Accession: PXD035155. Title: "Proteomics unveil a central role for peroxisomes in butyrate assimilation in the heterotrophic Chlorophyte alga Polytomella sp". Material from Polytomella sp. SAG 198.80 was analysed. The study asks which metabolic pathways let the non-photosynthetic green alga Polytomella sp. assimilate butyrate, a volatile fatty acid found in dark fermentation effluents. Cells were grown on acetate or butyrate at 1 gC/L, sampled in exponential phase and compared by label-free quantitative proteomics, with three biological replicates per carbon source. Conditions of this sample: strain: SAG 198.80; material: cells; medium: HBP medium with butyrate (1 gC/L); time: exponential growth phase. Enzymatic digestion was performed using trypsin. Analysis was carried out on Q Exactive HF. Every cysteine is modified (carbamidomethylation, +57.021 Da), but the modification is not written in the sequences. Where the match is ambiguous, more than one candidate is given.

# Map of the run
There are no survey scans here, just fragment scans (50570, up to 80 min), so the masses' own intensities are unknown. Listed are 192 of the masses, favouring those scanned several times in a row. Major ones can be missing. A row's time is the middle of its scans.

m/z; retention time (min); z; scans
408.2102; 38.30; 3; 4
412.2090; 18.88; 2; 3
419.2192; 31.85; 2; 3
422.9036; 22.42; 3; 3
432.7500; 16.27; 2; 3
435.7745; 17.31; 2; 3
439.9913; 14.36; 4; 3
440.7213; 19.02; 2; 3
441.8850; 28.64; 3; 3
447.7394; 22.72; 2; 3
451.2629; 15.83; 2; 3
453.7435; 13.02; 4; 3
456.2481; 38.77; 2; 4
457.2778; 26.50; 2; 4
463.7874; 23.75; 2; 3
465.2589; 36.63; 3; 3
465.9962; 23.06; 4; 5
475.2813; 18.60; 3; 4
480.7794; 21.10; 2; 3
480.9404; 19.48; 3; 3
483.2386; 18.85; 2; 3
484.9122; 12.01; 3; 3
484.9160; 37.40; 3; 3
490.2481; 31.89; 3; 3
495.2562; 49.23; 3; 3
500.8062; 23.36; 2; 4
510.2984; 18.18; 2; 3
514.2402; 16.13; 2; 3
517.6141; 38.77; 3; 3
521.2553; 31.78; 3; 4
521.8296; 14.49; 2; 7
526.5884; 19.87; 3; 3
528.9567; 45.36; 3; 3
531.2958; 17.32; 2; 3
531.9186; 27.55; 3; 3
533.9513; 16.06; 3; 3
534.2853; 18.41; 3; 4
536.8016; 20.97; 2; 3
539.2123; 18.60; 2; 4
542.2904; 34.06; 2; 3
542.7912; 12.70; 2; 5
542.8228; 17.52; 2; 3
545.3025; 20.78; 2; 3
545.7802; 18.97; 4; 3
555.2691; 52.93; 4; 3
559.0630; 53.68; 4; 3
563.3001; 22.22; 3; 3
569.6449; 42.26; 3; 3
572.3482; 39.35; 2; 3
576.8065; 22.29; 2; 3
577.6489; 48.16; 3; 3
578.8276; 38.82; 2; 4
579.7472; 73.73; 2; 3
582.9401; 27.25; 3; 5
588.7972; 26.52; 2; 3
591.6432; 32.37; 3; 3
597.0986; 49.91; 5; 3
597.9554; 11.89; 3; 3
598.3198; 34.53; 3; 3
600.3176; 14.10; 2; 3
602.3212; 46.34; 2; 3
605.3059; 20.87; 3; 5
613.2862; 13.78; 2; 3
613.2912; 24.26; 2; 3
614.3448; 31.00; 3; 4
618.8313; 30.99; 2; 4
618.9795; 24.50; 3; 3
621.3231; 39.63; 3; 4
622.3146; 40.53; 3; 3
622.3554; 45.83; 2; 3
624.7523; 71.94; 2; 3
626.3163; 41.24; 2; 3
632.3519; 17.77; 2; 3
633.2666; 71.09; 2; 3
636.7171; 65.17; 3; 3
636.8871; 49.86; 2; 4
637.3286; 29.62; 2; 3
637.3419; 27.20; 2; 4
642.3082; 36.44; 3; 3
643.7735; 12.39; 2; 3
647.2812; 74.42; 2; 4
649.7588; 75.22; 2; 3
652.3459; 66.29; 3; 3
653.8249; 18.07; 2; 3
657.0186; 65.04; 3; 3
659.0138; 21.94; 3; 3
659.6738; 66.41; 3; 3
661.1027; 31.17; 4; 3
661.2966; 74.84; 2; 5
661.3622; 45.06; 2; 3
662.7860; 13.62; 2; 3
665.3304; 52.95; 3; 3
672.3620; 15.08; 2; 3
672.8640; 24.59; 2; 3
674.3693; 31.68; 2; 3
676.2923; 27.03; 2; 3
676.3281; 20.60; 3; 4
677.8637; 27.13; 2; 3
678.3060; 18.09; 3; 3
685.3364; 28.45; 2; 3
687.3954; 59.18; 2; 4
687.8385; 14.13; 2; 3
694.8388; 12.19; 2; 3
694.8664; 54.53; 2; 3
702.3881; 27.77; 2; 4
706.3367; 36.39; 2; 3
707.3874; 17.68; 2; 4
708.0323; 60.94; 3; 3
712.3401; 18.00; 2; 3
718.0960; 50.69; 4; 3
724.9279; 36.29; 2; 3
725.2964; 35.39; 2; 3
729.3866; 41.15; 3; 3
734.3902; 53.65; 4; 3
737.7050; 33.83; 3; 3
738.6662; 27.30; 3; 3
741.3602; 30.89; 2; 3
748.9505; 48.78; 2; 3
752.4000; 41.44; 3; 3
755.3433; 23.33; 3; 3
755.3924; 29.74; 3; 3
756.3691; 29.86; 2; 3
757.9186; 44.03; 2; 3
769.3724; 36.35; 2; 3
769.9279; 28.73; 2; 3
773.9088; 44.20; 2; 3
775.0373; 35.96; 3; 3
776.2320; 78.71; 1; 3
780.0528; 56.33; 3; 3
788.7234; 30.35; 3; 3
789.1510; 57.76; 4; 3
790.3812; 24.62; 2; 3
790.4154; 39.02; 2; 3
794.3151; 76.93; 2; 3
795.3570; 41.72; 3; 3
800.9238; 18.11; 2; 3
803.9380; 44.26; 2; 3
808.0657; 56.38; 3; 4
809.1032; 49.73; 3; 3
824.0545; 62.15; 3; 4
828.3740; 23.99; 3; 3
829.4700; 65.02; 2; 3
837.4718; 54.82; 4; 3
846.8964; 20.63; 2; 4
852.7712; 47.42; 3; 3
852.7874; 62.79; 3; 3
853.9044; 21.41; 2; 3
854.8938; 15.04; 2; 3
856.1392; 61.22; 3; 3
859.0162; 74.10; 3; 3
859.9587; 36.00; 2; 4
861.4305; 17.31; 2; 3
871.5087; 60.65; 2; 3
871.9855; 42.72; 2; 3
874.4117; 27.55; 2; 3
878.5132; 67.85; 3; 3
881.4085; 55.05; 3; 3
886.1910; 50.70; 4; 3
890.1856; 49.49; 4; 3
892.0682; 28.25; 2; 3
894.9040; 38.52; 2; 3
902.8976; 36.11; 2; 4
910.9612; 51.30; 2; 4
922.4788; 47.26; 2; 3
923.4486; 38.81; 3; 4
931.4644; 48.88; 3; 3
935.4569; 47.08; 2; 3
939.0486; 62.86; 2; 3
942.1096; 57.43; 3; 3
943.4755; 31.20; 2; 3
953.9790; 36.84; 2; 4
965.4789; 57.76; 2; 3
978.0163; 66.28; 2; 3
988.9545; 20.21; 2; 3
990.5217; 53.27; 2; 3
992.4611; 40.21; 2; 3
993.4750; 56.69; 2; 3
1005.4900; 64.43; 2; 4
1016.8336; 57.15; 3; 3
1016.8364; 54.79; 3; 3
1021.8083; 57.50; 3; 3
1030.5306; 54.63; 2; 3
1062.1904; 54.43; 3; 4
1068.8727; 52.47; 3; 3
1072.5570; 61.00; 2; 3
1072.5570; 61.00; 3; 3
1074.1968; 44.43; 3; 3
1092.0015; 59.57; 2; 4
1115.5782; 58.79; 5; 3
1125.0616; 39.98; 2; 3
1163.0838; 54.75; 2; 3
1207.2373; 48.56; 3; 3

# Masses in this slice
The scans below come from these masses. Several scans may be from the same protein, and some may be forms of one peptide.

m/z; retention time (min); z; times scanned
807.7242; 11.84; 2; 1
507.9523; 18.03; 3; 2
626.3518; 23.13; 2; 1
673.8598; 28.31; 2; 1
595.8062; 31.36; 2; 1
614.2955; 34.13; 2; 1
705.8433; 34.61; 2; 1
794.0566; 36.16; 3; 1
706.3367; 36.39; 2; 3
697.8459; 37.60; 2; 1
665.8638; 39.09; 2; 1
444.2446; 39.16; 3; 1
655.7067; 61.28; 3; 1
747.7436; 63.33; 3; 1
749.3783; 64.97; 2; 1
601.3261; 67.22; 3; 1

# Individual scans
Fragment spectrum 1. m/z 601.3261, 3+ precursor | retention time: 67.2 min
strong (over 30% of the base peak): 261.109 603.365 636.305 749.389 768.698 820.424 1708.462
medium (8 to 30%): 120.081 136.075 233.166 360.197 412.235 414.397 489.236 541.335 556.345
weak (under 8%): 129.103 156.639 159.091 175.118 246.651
Ions assigned: {"imm F": 120.081, "imm Y": 136.075, "y1": 175.118, "a2": 233.166, "y3": 360.197, "y4": 489.236, "y5": 636.305, "y6": 749.389, "y7": 820.424}
Peptide matches:
1) FLGGLLFAYALFEANR: 90%
Protein: Uncharacterized protein (PPAR00522_LOCUS22762, A0A7S0VNC2, Polytomella parva)

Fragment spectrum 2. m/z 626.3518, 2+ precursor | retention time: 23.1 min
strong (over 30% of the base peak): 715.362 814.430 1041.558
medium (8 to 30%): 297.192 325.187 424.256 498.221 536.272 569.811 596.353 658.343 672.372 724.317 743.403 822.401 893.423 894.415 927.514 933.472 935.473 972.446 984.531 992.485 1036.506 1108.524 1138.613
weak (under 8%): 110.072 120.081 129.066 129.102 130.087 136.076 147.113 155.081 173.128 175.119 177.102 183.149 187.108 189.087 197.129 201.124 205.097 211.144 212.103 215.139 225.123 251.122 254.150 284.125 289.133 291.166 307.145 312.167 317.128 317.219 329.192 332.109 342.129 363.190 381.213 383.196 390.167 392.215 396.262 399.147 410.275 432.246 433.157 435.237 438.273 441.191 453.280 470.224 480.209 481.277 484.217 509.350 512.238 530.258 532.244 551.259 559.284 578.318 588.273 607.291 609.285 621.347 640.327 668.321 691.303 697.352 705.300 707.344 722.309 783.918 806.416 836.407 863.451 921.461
Ions assigned: {"y1-H2O": 129.102, "y1-NH3": 130.087, "y1": 147.113, "int. PG": 155.081, "a2": 183.149, "y2-NH3": 201.124, "b2": 211.144, "int. PGG": 212.103, "int. VGP": 254.150, "int. GPE": 284.125, "a4": 297.192, "y3": 317.219, "b4": 325.187, "int. PED": 342.129, "int. VGPE": 383.196, "a5": 410.275, "int. PGGIV": 424.256, "y4": 432.246, "b5": 438.273, "int. PGGIVG": 481.277, "int. PEDVA": 512.238, "y12^2+": 569.811, "y6-H2O": 640.327, "y6": 658.343, "y7-H2O": 697.352, "y7": 715.362, "y8": 814.430, "y9": 927.514, "y10": 984.531, "y11": 1041.558, "y12": 1138.613}
Peptide matches:
1) IPGGIVGPEDVAK: 99%
Protein: Uncharacterized protein (PPAR00522_LOCUS22762, A0A7S0VNC2, Polytomella parva)

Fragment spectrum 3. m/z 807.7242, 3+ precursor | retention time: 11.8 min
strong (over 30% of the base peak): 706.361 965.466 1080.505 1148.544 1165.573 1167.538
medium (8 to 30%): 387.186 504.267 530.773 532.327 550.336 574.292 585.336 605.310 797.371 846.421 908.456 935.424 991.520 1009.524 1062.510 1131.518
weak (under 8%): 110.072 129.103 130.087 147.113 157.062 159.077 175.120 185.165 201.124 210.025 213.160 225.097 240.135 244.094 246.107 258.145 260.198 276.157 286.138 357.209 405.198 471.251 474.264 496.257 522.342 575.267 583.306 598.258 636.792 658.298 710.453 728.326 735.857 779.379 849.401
Ions assigned: {"imm H": 110.072, "y1-H2O": 129.103, "y1-NH3": 130.087, "y1": 147.113, "int. SA": 159.077, "a2": 185.165, "int. LS": 201.124, "b2": 213.160, "int. SH": 225.097, "int. SSA": 246.107, "y2-H2O": 258.145, "y2": 276.157, "int. PTS": 286.138, "y3-H2O": 387.186, "y3": 405.198, "y4": 504.267, "a5": 522.342, "b5-H2O": 532.327, "b5": 550.336, "y11-H2O^2+": 575.267, "y5": 605.310, "y6": 706.361, "b18-H2O^2+": 849.401, "y8": 908.456, "b10-H2O": 991.520, "b10": 1009.524, "y10": 1080.505, "b12-H2O": 1165.573, "y11": 1167.538}
Peptide matches:
1) VLLSHPTSSSSSASN(+0.98)GTTTTVEEK: 90%
Protein: Uncharacterized protein (PPAR00522_LOCUS12804, A0A7S0YHY0, Polytomella parva)

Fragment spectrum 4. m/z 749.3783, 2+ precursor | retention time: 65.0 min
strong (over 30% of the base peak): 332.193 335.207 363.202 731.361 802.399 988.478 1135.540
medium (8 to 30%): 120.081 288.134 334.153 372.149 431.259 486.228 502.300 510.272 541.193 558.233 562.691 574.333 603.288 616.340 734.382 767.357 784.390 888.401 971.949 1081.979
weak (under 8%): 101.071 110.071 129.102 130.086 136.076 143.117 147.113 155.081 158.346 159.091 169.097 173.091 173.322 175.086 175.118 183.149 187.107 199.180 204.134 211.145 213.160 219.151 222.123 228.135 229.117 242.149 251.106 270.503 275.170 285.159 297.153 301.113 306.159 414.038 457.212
Ions assigned: none
Peptide matches: no peptide assigned

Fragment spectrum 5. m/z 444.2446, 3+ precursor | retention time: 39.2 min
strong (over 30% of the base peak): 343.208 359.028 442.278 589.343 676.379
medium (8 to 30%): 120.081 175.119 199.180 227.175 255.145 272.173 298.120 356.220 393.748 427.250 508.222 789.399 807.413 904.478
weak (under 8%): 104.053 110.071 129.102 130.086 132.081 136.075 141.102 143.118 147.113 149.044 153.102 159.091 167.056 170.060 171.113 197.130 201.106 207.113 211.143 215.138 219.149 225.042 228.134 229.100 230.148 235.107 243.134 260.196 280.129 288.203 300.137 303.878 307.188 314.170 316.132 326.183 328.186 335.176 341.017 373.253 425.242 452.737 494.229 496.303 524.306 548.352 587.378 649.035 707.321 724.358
Ions assigned: {"imm M": 104.053, "imm F": 120.081, "int. VA-CO": 143.118, "int. VA": 171.113, "y1": 175.119, "a2": 199.180, "int. PM-CO": 201.106, "int. SF-CO": 207.113, "int. LE-CO": 215.138, "b2": 227.175, "int. PM": 229.100, "int. SF": 235.107, "int. LE": 243.134, "y2-NH3": 255.145, "y2": 272.173, "int. PMS-H2O": 298.120, "int. APM": 300.137, "int. LEA": 314.170, "int. PMS": 316.132, "y3-NH3": 326.183, "y3": 343.208, "b3": 356.220, "b4": 427.250, "y4": 442.278, "y8^2+": 452.737, "b5": 524.306, "y5": 589.343, "y6": 676.379, "b7-H2O": 724.358, "y7-H2O": 789.399, "y7": 807.413, "y8": 904.478}
Peptide matches:
1) ILEAPMSFVAPR: 99%
Protein: Uncharacterized protein (PPAR00522_LOCUS22762, A0A7S0VNC2, Polytomella parva)

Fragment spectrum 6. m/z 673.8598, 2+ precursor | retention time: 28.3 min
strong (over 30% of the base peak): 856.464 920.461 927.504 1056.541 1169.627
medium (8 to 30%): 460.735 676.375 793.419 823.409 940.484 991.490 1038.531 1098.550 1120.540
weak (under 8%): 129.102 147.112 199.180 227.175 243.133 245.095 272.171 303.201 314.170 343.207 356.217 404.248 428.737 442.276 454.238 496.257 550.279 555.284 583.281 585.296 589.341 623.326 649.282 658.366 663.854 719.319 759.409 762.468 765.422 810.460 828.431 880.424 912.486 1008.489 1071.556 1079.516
Relative to scan 5, this peptide measures about 15.99 Da heavier. Shared peaks include scan 5's b2, b3, y2, y3, y4, y5 and y6. Shifted by that mass, divided by the ion's charge: that scan's y7 to 823.409, y8 to 920.461, y8^2+ to 460.735.
Ions assigned: {"a2": 199.180, "b2": 227.175, "y2": 272.171, "int. LEA": 314.170, "y3": 343.207, "b3": 356.217, "y8-CH4SO^2+": 428.737, "y4": 442.276, "y8^2+": 460.735, "y9^2+": 496.257, "y5": 589.341, "y6-H2O": 658.366, "y6": 676.375, "y7-CH4SO": 759.409, "y7": 823.409, "y8-CH4SO": 856.464, "y8": 920.461, "y9-CH4SO": 927.504, "y9": 991.490, "y10-CH4SO": 1056.541, "y10": 1120.540, "y11-CH4SO": 1169.627}
Peptide matches:
1) ILEAPM(+15.99)SFVAPR: 99%
Protein: Uncharacterized protein (PPAR00522_LOCUS22762, A0A7S0VNC2, Polytomella parva)

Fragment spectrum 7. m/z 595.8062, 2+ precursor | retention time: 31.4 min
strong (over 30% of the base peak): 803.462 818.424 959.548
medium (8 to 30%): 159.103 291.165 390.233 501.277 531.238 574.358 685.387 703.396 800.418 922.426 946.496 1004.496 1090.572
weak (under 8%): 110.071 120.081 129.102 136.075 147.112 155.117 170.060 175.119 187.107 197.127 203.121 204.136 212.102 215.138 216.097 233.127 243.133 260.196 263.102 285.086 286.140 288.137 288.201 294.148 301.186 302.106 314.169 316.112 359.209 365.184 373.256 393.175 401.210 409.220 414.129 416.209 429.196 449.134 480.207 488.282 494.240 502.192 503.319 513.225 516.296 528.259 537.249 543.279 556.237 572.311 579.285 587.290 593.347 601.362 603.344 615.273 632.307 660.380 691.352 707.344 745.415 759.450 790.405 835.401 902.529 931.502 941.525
Ions assigned: {"y1-H2O": 129.102, "y1": 147.112, "b2": 187.107, "y2": 204.136, "y3": 291.165, "int. EAL": 314.169, "int. DEA": 316.112, "y4": 390.233, "int. DEAL": 429.196, "y9-NH3^2+": 494.240, "int. WDEA": 502.192, "y5": 503.319, "y10-H2O^2+": 543.279, "y6": 574.358, "precursor-NH3^2+": 587.290, "y7-H2O": 685.387, "y7": 703.396, "y8-H2O": 800.418, "y8": 818.424, "y9": 1004.496}
Peptide matches:
1) SVWDEALVSGK: 99%
Protein: Uncharacterized protein (PPAR00522_LOCUS12804, A0A7S0YHY0, Polytomella parva)
Likely also present: VMGVTTLDVVR, 2+, precursor 595.33. Ions: y1 175.119, b3 288.137, y3 373.256, y4 488.282, y5 601.362, y7 803.462, y8 902.529, y9 959.548

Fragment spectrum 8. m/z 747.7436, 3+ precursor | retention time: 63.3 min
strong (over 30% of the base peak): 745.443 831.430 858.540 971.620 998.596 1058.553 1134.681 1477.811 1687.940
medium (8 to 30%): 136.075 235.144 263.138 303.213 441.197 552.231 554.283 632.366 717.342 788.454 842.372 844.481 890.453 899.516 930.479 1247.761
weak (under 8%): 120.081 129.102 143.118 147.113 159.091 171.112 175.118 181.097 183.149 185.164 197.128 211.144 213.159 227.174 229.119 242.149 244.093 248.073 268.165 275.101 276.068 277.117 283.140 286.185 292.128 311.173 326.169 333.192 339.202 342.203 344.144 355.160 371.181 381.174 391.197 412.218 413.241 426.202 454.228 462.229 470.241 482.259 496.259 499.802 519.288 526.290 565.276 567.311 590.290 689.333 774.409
Ions assigned: {"imm Y": 136.075, "y1": 175.118, "int. PL-CO": 183.149, "int. PL": 211.144, "int. IL": 227.174, "int. LD": 229.119, "a2": 235.144, "b2": 263.138, "y2-NH3": 286.185, "int. YQ": 292.128, "y2": 303.213, "int. PLD": 326.169, "int. QPL": 339.202, "int. LDD": 344.144, "int. VYQ": 391.197, "b3": 426.202, "int. PLDD": 441.197, "int. QPLD": 454.228, "y4": 519.288, "int. PLDDL": 554.283, "y5": 632.366, "int. PLDDLY": 717.342, "y6": 745.443, "y14^2+": 844.481, "y7": 858.540, "y15-H2O^2+": 899.516, "y8": 971.620, "y9": 1134.681, "y10": 1247.761, "y12": 1477.811, "y14": 1687.940}
Peptide matches:
1) YVYQPLDDLYILLITDKR: 99%
Protein: Coatomer subunit delta (PPAR00522_LOCUS19927, A0A6U0YUR0, Polytomella parva)
Likely also present: DCPLQDLPMIQVLQQASER, 3+, precursor 747.71. Ions: y4 462.229, y5 590.290, y7 831.430, b7 842.372, y9 1058.553

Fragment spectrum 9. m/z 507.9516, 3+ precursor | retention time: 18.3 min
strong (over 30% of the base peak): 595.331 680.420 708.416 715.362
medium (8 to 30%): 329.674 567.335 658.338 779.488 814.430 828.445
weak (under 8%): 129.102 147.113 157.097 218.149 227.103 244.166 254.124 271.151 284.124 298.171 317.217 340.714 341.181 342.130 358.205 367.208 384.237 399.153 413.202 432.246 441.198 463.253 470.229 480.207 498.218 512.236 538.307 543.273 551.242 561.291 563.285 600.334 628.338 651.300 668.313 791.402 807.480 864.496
Compared with scan 2, the neutral mass is about 270.14 Da heavier. The peaks in common include scan 2's y1, y3, y4, y6, y7 and y8. Shifted by that mass: scan 2's b4 to 595.331 (b6 here), b5 to 708.416 (b7 here).
Ions assigned: {"y1-H2O": 129.102, "y1": 147.113, "int. VG": 157.097, "y2": 218.149, "int. PE": 227.103, "b2-NH3": 254.124, "b2": 271.151, "int. GPE": 284.124, "b6^2+": 298.171, "y3": 317.217, "y6^2+": 329.674, "int. PED": 342.130, "b3-NH3": 367.208, "b3": 384.237, "int. GPED": 399.153, "y4": 432.246, "int. PEDV": 441.198, "int. PEDVA": 512.236, "b5": 538.307, "y5-H2O": 543.273, "y5": 561.291, "a6": 567.335, "b6": 595.331, "y6": 658.338, "a7": 680.420, "b7": 708.416, "y7": 715.362, "a8": 779.488, "b8": 807.480, "y8": 814.430, "b9": 864.496}
Peptide matches:
1) NRIPGGIVGPEDVAK: 99%
Protein: Uncharacterized protein (PPAR00522_LOCUS22762, A0A7S0VNC2, Polytomella parva)

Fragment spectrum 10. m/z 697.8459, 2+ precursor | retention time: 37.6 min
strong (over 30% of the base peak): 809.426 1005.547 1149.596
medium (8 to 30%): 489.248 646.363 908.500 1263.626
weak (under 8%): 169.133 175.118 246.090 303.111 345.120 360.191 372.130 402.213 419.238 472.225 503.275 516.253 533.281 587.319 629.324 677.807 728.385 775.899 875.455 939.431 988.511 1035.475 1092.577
Ions assigned: {"y1": 175.118, "b2": 246.090, "b3": 303.111, "int. PVY": 360.191, "b4-H2O": 372.130, "y3-NH3": 402.213, "y3": 419.238, "y8^2+": 503.275, "y4-NH3": 516.253, "y4": 533.281, "int. PVYLN": 587.319, "y5": 646.363, "y6": 809.426, "y7": 908.500, "y8-NH3": 988.511, "y8": 1005.547, "y9": 1092.577, "y10": 1149.596, "y11": 1263.626}
Peptide matches:
1) MNGSPVYLNPFR: 99%
Protein: Uncharacterized protein (PPAR00522_LOCUS22762, A0A7S0VNC2, Polytomella parva)

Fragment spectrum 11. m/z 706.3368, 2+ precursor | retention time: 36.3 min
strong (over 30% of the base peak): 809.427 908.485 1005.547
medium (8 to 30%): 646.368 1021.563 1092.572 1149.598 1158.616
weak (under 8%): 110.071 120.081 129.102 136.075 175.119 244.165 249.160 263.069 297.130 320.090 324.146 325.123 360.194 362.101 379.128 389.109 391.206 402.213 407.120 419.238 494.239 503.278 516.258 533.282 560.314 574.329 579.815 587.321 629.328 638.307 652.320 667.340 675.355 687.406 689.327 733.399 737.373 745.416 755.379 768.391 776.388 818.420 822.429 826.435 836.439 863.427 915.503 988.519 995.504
Against scan 10, the neutral mass is about 16.98 Da heavier. The peaks in common include scan 10's y4, y5, y6, y7, y8, y8^2+, y9 and y10. Moved by the same mass: scan 10's b2 to 263.069, b3 to 320.090.
Ions assigned: {"imm F": 120.081, "imm Y": 136.075, "y1": 175.119, "b2": 263.069, "b3": 320.090, "a4": 379.128, "b4-H2O": 389.109, "y3-NH3": 402.213, "b4": 407.120, "y3": 419.238, "y8^2+": 503.278, "y4-NH3": 516.258, "y4": 533.282, "int. PVYLN": 587.321, "y5": 646.368, "y6": 809.427, "y7": 908.485, "y8-NH3": 988.519, "y8": 1005.547, "y9": 1092.572, "y10": 1149.598}
Peptide matches:
1) M(+15.99)N(+0.98)GSPVYLNPFR: 99%
Protein: Uncharacterized protein (PPAR00522_LOCUS22762, A0A7S0VNC2, Polytomella parva)

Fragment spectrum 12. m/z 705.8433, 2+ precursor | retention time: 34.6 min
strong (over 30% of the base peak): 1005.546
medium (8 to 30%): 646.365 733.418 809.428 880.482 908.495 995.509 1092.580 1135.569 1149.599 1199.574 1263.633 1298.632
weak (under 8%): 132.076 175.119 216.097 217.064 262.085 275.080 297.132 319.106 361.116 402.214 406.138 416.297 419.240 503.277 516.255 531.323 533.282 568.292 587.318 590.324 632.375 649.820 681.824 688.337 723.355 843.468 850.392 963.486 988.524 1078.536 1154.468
Compared with scan 11, the neutral mass is about 0.99 Da lighter. Recurring here: that scan's y4, y5, y6, y7, y8, y8^2+, y9 and y10. Moved by the same mass: that scan's b2 to 262.085, b3 to 319.106, b4 to 406.138.
Ions assigned: {"y1": 175.119, "b2": 262.085, "b3": 319.106, "y3-NH3": 402.214, "b4": 406.138, "y3": 419.240, "y8^2+": 503.277, "y4-NH3": 516.255, "y4": 533.282, "int. PVYLN": 587.318, "y5": 646.365, "y6": 809.428, "y7": 908.495, "y8-NH3": 988.524, "y8": 1005.546, "y9": 1092.580, "y10": 1149.599, "y11": 1263.633}
Peptide matches:
1) M(+15.99)NGSPVYLNPFR: 99%
Protein: Uncharacterized protein (PPAR00522_LOCUS22762, A0A7S0VNC2, Polytomella parva)

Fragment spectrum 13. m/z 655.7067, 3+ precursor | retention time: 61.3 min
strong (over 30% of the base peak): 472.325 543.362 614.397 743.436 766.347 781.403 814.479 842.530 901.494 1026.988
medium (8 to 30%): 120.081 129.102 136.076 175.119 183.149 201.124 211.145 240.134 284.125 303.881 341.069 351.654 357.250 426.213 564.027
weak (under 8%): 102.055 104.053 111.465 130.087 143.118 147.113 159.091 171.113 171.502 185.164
Ions assigned: {"imm E": 102.055, "int. LG-CO": 143.118, "int. LG": 171.113, "y1": 175.119, "a2": 183.149, "int. LS": 201.124, "b2": 211.145, "y4": 472.325, "y5": 543.362, "y6": 614.397, "y7": 743.436, "b7": 781.403, "y8": 814.479}
Peptide matches:
1) IPELQAELGLSAEAAALLR: 99%
Protein: Uncharacterized protein (PPAR00522_LOCUS12804, A0A7S0YHY0, Polytomella parva)

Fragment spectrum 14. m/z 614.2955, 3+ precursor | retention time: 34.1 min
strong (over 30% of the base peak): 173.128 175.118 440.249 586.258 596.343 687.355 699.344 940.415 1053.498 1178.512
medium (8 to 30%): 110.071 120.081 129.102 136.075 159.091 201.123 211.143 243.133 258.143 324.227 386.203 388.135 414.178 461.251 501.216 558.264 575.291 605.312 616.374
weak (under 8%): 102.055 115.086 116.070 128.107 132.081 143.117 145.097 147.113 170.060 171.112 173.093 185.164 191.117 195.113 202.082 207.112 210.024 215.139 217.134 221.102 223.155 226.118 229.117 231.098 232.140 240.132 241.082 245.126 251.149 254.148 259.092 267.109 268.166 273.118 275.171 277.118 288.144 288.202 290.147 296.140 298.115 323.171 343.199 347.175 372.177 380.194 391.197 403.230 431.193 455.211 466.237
Ions assigned: {"imm E": 102.055, "imm H": 110.071, "imm F": 120.081, "y1-H2O": 129.102, "imm Y": 136.075, "y1": 147.113, "imm W": 159.091, "a2": 173.128, "b2": 201.123, "y2-NH3": 258.143, "y2": 275.171, "int. EHL": 380.194, "int. FEH": 414.178, "y3": 461.251, "y4-NH3": 558.264, "y4": 575.291, "y7": 940.415, "y8": 1053.498}
Peptide matches:
1) SITAFEHLSYDNWQK selected as M+2: 99%
Protein: 3-beta hydroxysteroid dehydrogenase/isomerase domain-containing protein (PPAR00522_LOCUS17047, A0A7S0VJY4, Polytomella parva)

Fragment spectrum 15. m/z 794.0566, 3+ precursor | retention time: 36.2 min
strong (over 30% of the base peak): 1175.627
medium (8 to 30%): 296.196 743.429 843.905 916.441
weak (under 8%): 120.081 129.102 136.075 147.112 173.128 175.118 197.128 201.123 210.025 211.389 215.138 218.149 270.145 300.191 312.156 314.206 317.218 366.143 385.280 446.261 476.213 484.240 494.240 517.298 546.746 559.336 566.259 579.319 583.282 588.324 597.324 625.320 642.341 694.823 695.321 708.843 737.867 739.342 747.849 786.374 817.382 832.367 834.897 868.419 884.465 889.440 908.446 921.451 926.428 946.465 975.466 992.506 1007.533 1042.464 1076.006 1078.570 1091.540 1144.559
Ions assigned: {"imm F": 120.081, "y1-H2O": 129.102, "y1": 147.112, "a2": 173.128, "b2": 201.123, "y2": 218.149, "y3-NH3": 300.191, "y3": 317.218, "y4": 446.261, "int. AEFQ": 476.213, "int. FW(+31.99)K": 494.240, "y5": 517.298, "b4": 566.259, "b11^2+": 694.823, "y15-H2O^2+": 834.897, "y15^2+": 843.905, "b14^2+": 868.419, "y8": 921.451, "y9-NH3": 975.466, "y9": 992.506}
Peptide matches:
1) SIFW(+31.99)KPPHTFDAEFQAEVAK: 85%
Protein: Uncharacterized protein (PPAR00522_LOCUS22762, A0A7S0VNC2, Polytomella parva)

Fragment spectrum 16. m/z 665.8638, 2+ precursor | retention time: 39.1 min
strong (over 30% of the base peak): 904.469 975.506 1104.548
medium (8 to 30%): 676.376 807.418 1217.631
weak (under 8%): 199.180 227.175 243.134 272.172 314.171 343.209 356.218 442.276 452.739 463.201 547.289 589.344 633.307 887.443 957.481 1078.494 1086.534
Same neutral mass as scan 5, in a different charge state and at about the same time. Shared peaks include that scan's y2, y3, y4, y5, y6, y7, y8 and y8^2+.
Ions assigned: {"a2": 199.180, "b2": 227.175, "int. LE": 243.134, "y2": 272.172, "int. LEA": 314.171, "y3": 343.209, "b3": 356.218, "y4": 442.276, "y8^2+": 452.739, "int. PMSF": 463.201, "y5": 589.344, "int. PMSFVA": 633.307, "y6": 676.376, "y7": 807.418, "y8-NH3": 887.443, "y8": 904.469, "y9": 975.506, "y10-H2O": 1086.534, "y10": 1104.548, "y11": 1217.631}
Peptide matches:
1) ILEAPMSFVAPR: 99%
Protein: Uncharacterized protein (PPAR00522_LOCUS22762, A0A7S0VNC2, Polytomella parva)

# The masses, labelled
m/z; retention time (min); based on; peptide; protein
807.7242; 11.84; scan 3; VLLSHPTSSSSSASN(+0.98)GTTTTVEEK; Uncharacterized protein (A0A7S0YHY0)
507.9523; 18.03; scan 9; NRIPGGIVGPEDVAK; Uncharacterized protein (A0A7S0VNC2)
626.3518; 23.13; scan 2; IPGGIVGPEDVAK; Uncharacterized protein (A0A7S0VNC2)
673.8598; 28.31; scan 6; ILEAPM(+15.99)SFVAPR; Uncharacterized protein (A0A7S0VNC2)
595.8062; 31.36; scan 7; SVWDEALVSGK; Uncharacterized protein (A0A7S0YHY0)
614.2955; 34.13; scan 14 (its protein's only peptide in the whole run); SITAFEHLSYDNWQK selected as M+2; 3-beta hydroxysteroid dehydrogenase/isomerase domain-containing protein (A0A7S0VJY4) (rests on one peptide)
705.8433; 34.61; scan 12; M(+15.99)NGSPVYLNPFR; Uncharacterized protein (A0A7S0VNC2)
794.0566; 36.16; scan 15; SIFW(+31.99)KPPHTFDAEFQAEVAK; Uncharacterized protein (A0A7S0VNC2)
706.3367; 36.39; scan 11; M(+15.99)N(+0.98)GSPVYLNPFR; Uncharacterized protein (A0A7S0VNC2)
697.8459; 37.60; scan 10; MNGSPVYLNPFR; Uncharacterized protein (A0A7S0VNC2)
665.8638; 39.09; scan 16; ILEAPMSFVAPR; Uncharacterized protein (A0A7S0VNC2)
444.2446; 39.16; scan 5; ILEAPMSFVAPR; Uncharacterized protein (A0A7S0VNC2)
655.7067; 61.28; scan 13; IPELQAELGLSAEAAALLR; Uncharacterized protein (A0A7S0YHY0)
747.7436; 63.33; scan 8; YVYQPLDDLYILLITDKR; Coatomer subunit delta (A0A6U0YUR0)
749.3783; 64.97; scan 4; unknown; -
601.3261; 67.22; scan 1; FLGGLLFAYALFEANR; Uncharacterized protein (A0A7S0VNC2)

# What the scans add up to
- Scans 1, 2, 5, 6, 9, 10, 11, 12, 15 and 16: 6 peptides of Uncharacterized protein (PPAR00522_LOCUS22762, A0A7S0VNC2, Polytomella parva). These scans cover residues 53-100 and 108-134 of its 138 residues.
- Scans 3, 7 and 13: 3 peptides of Uncharacterized protein (PPAR00522_LOCUS12804, A0A7S0YHY0, Polytomella parva). These scans cover residues 48-58, 133-156 and 422-440 of its 545 residues.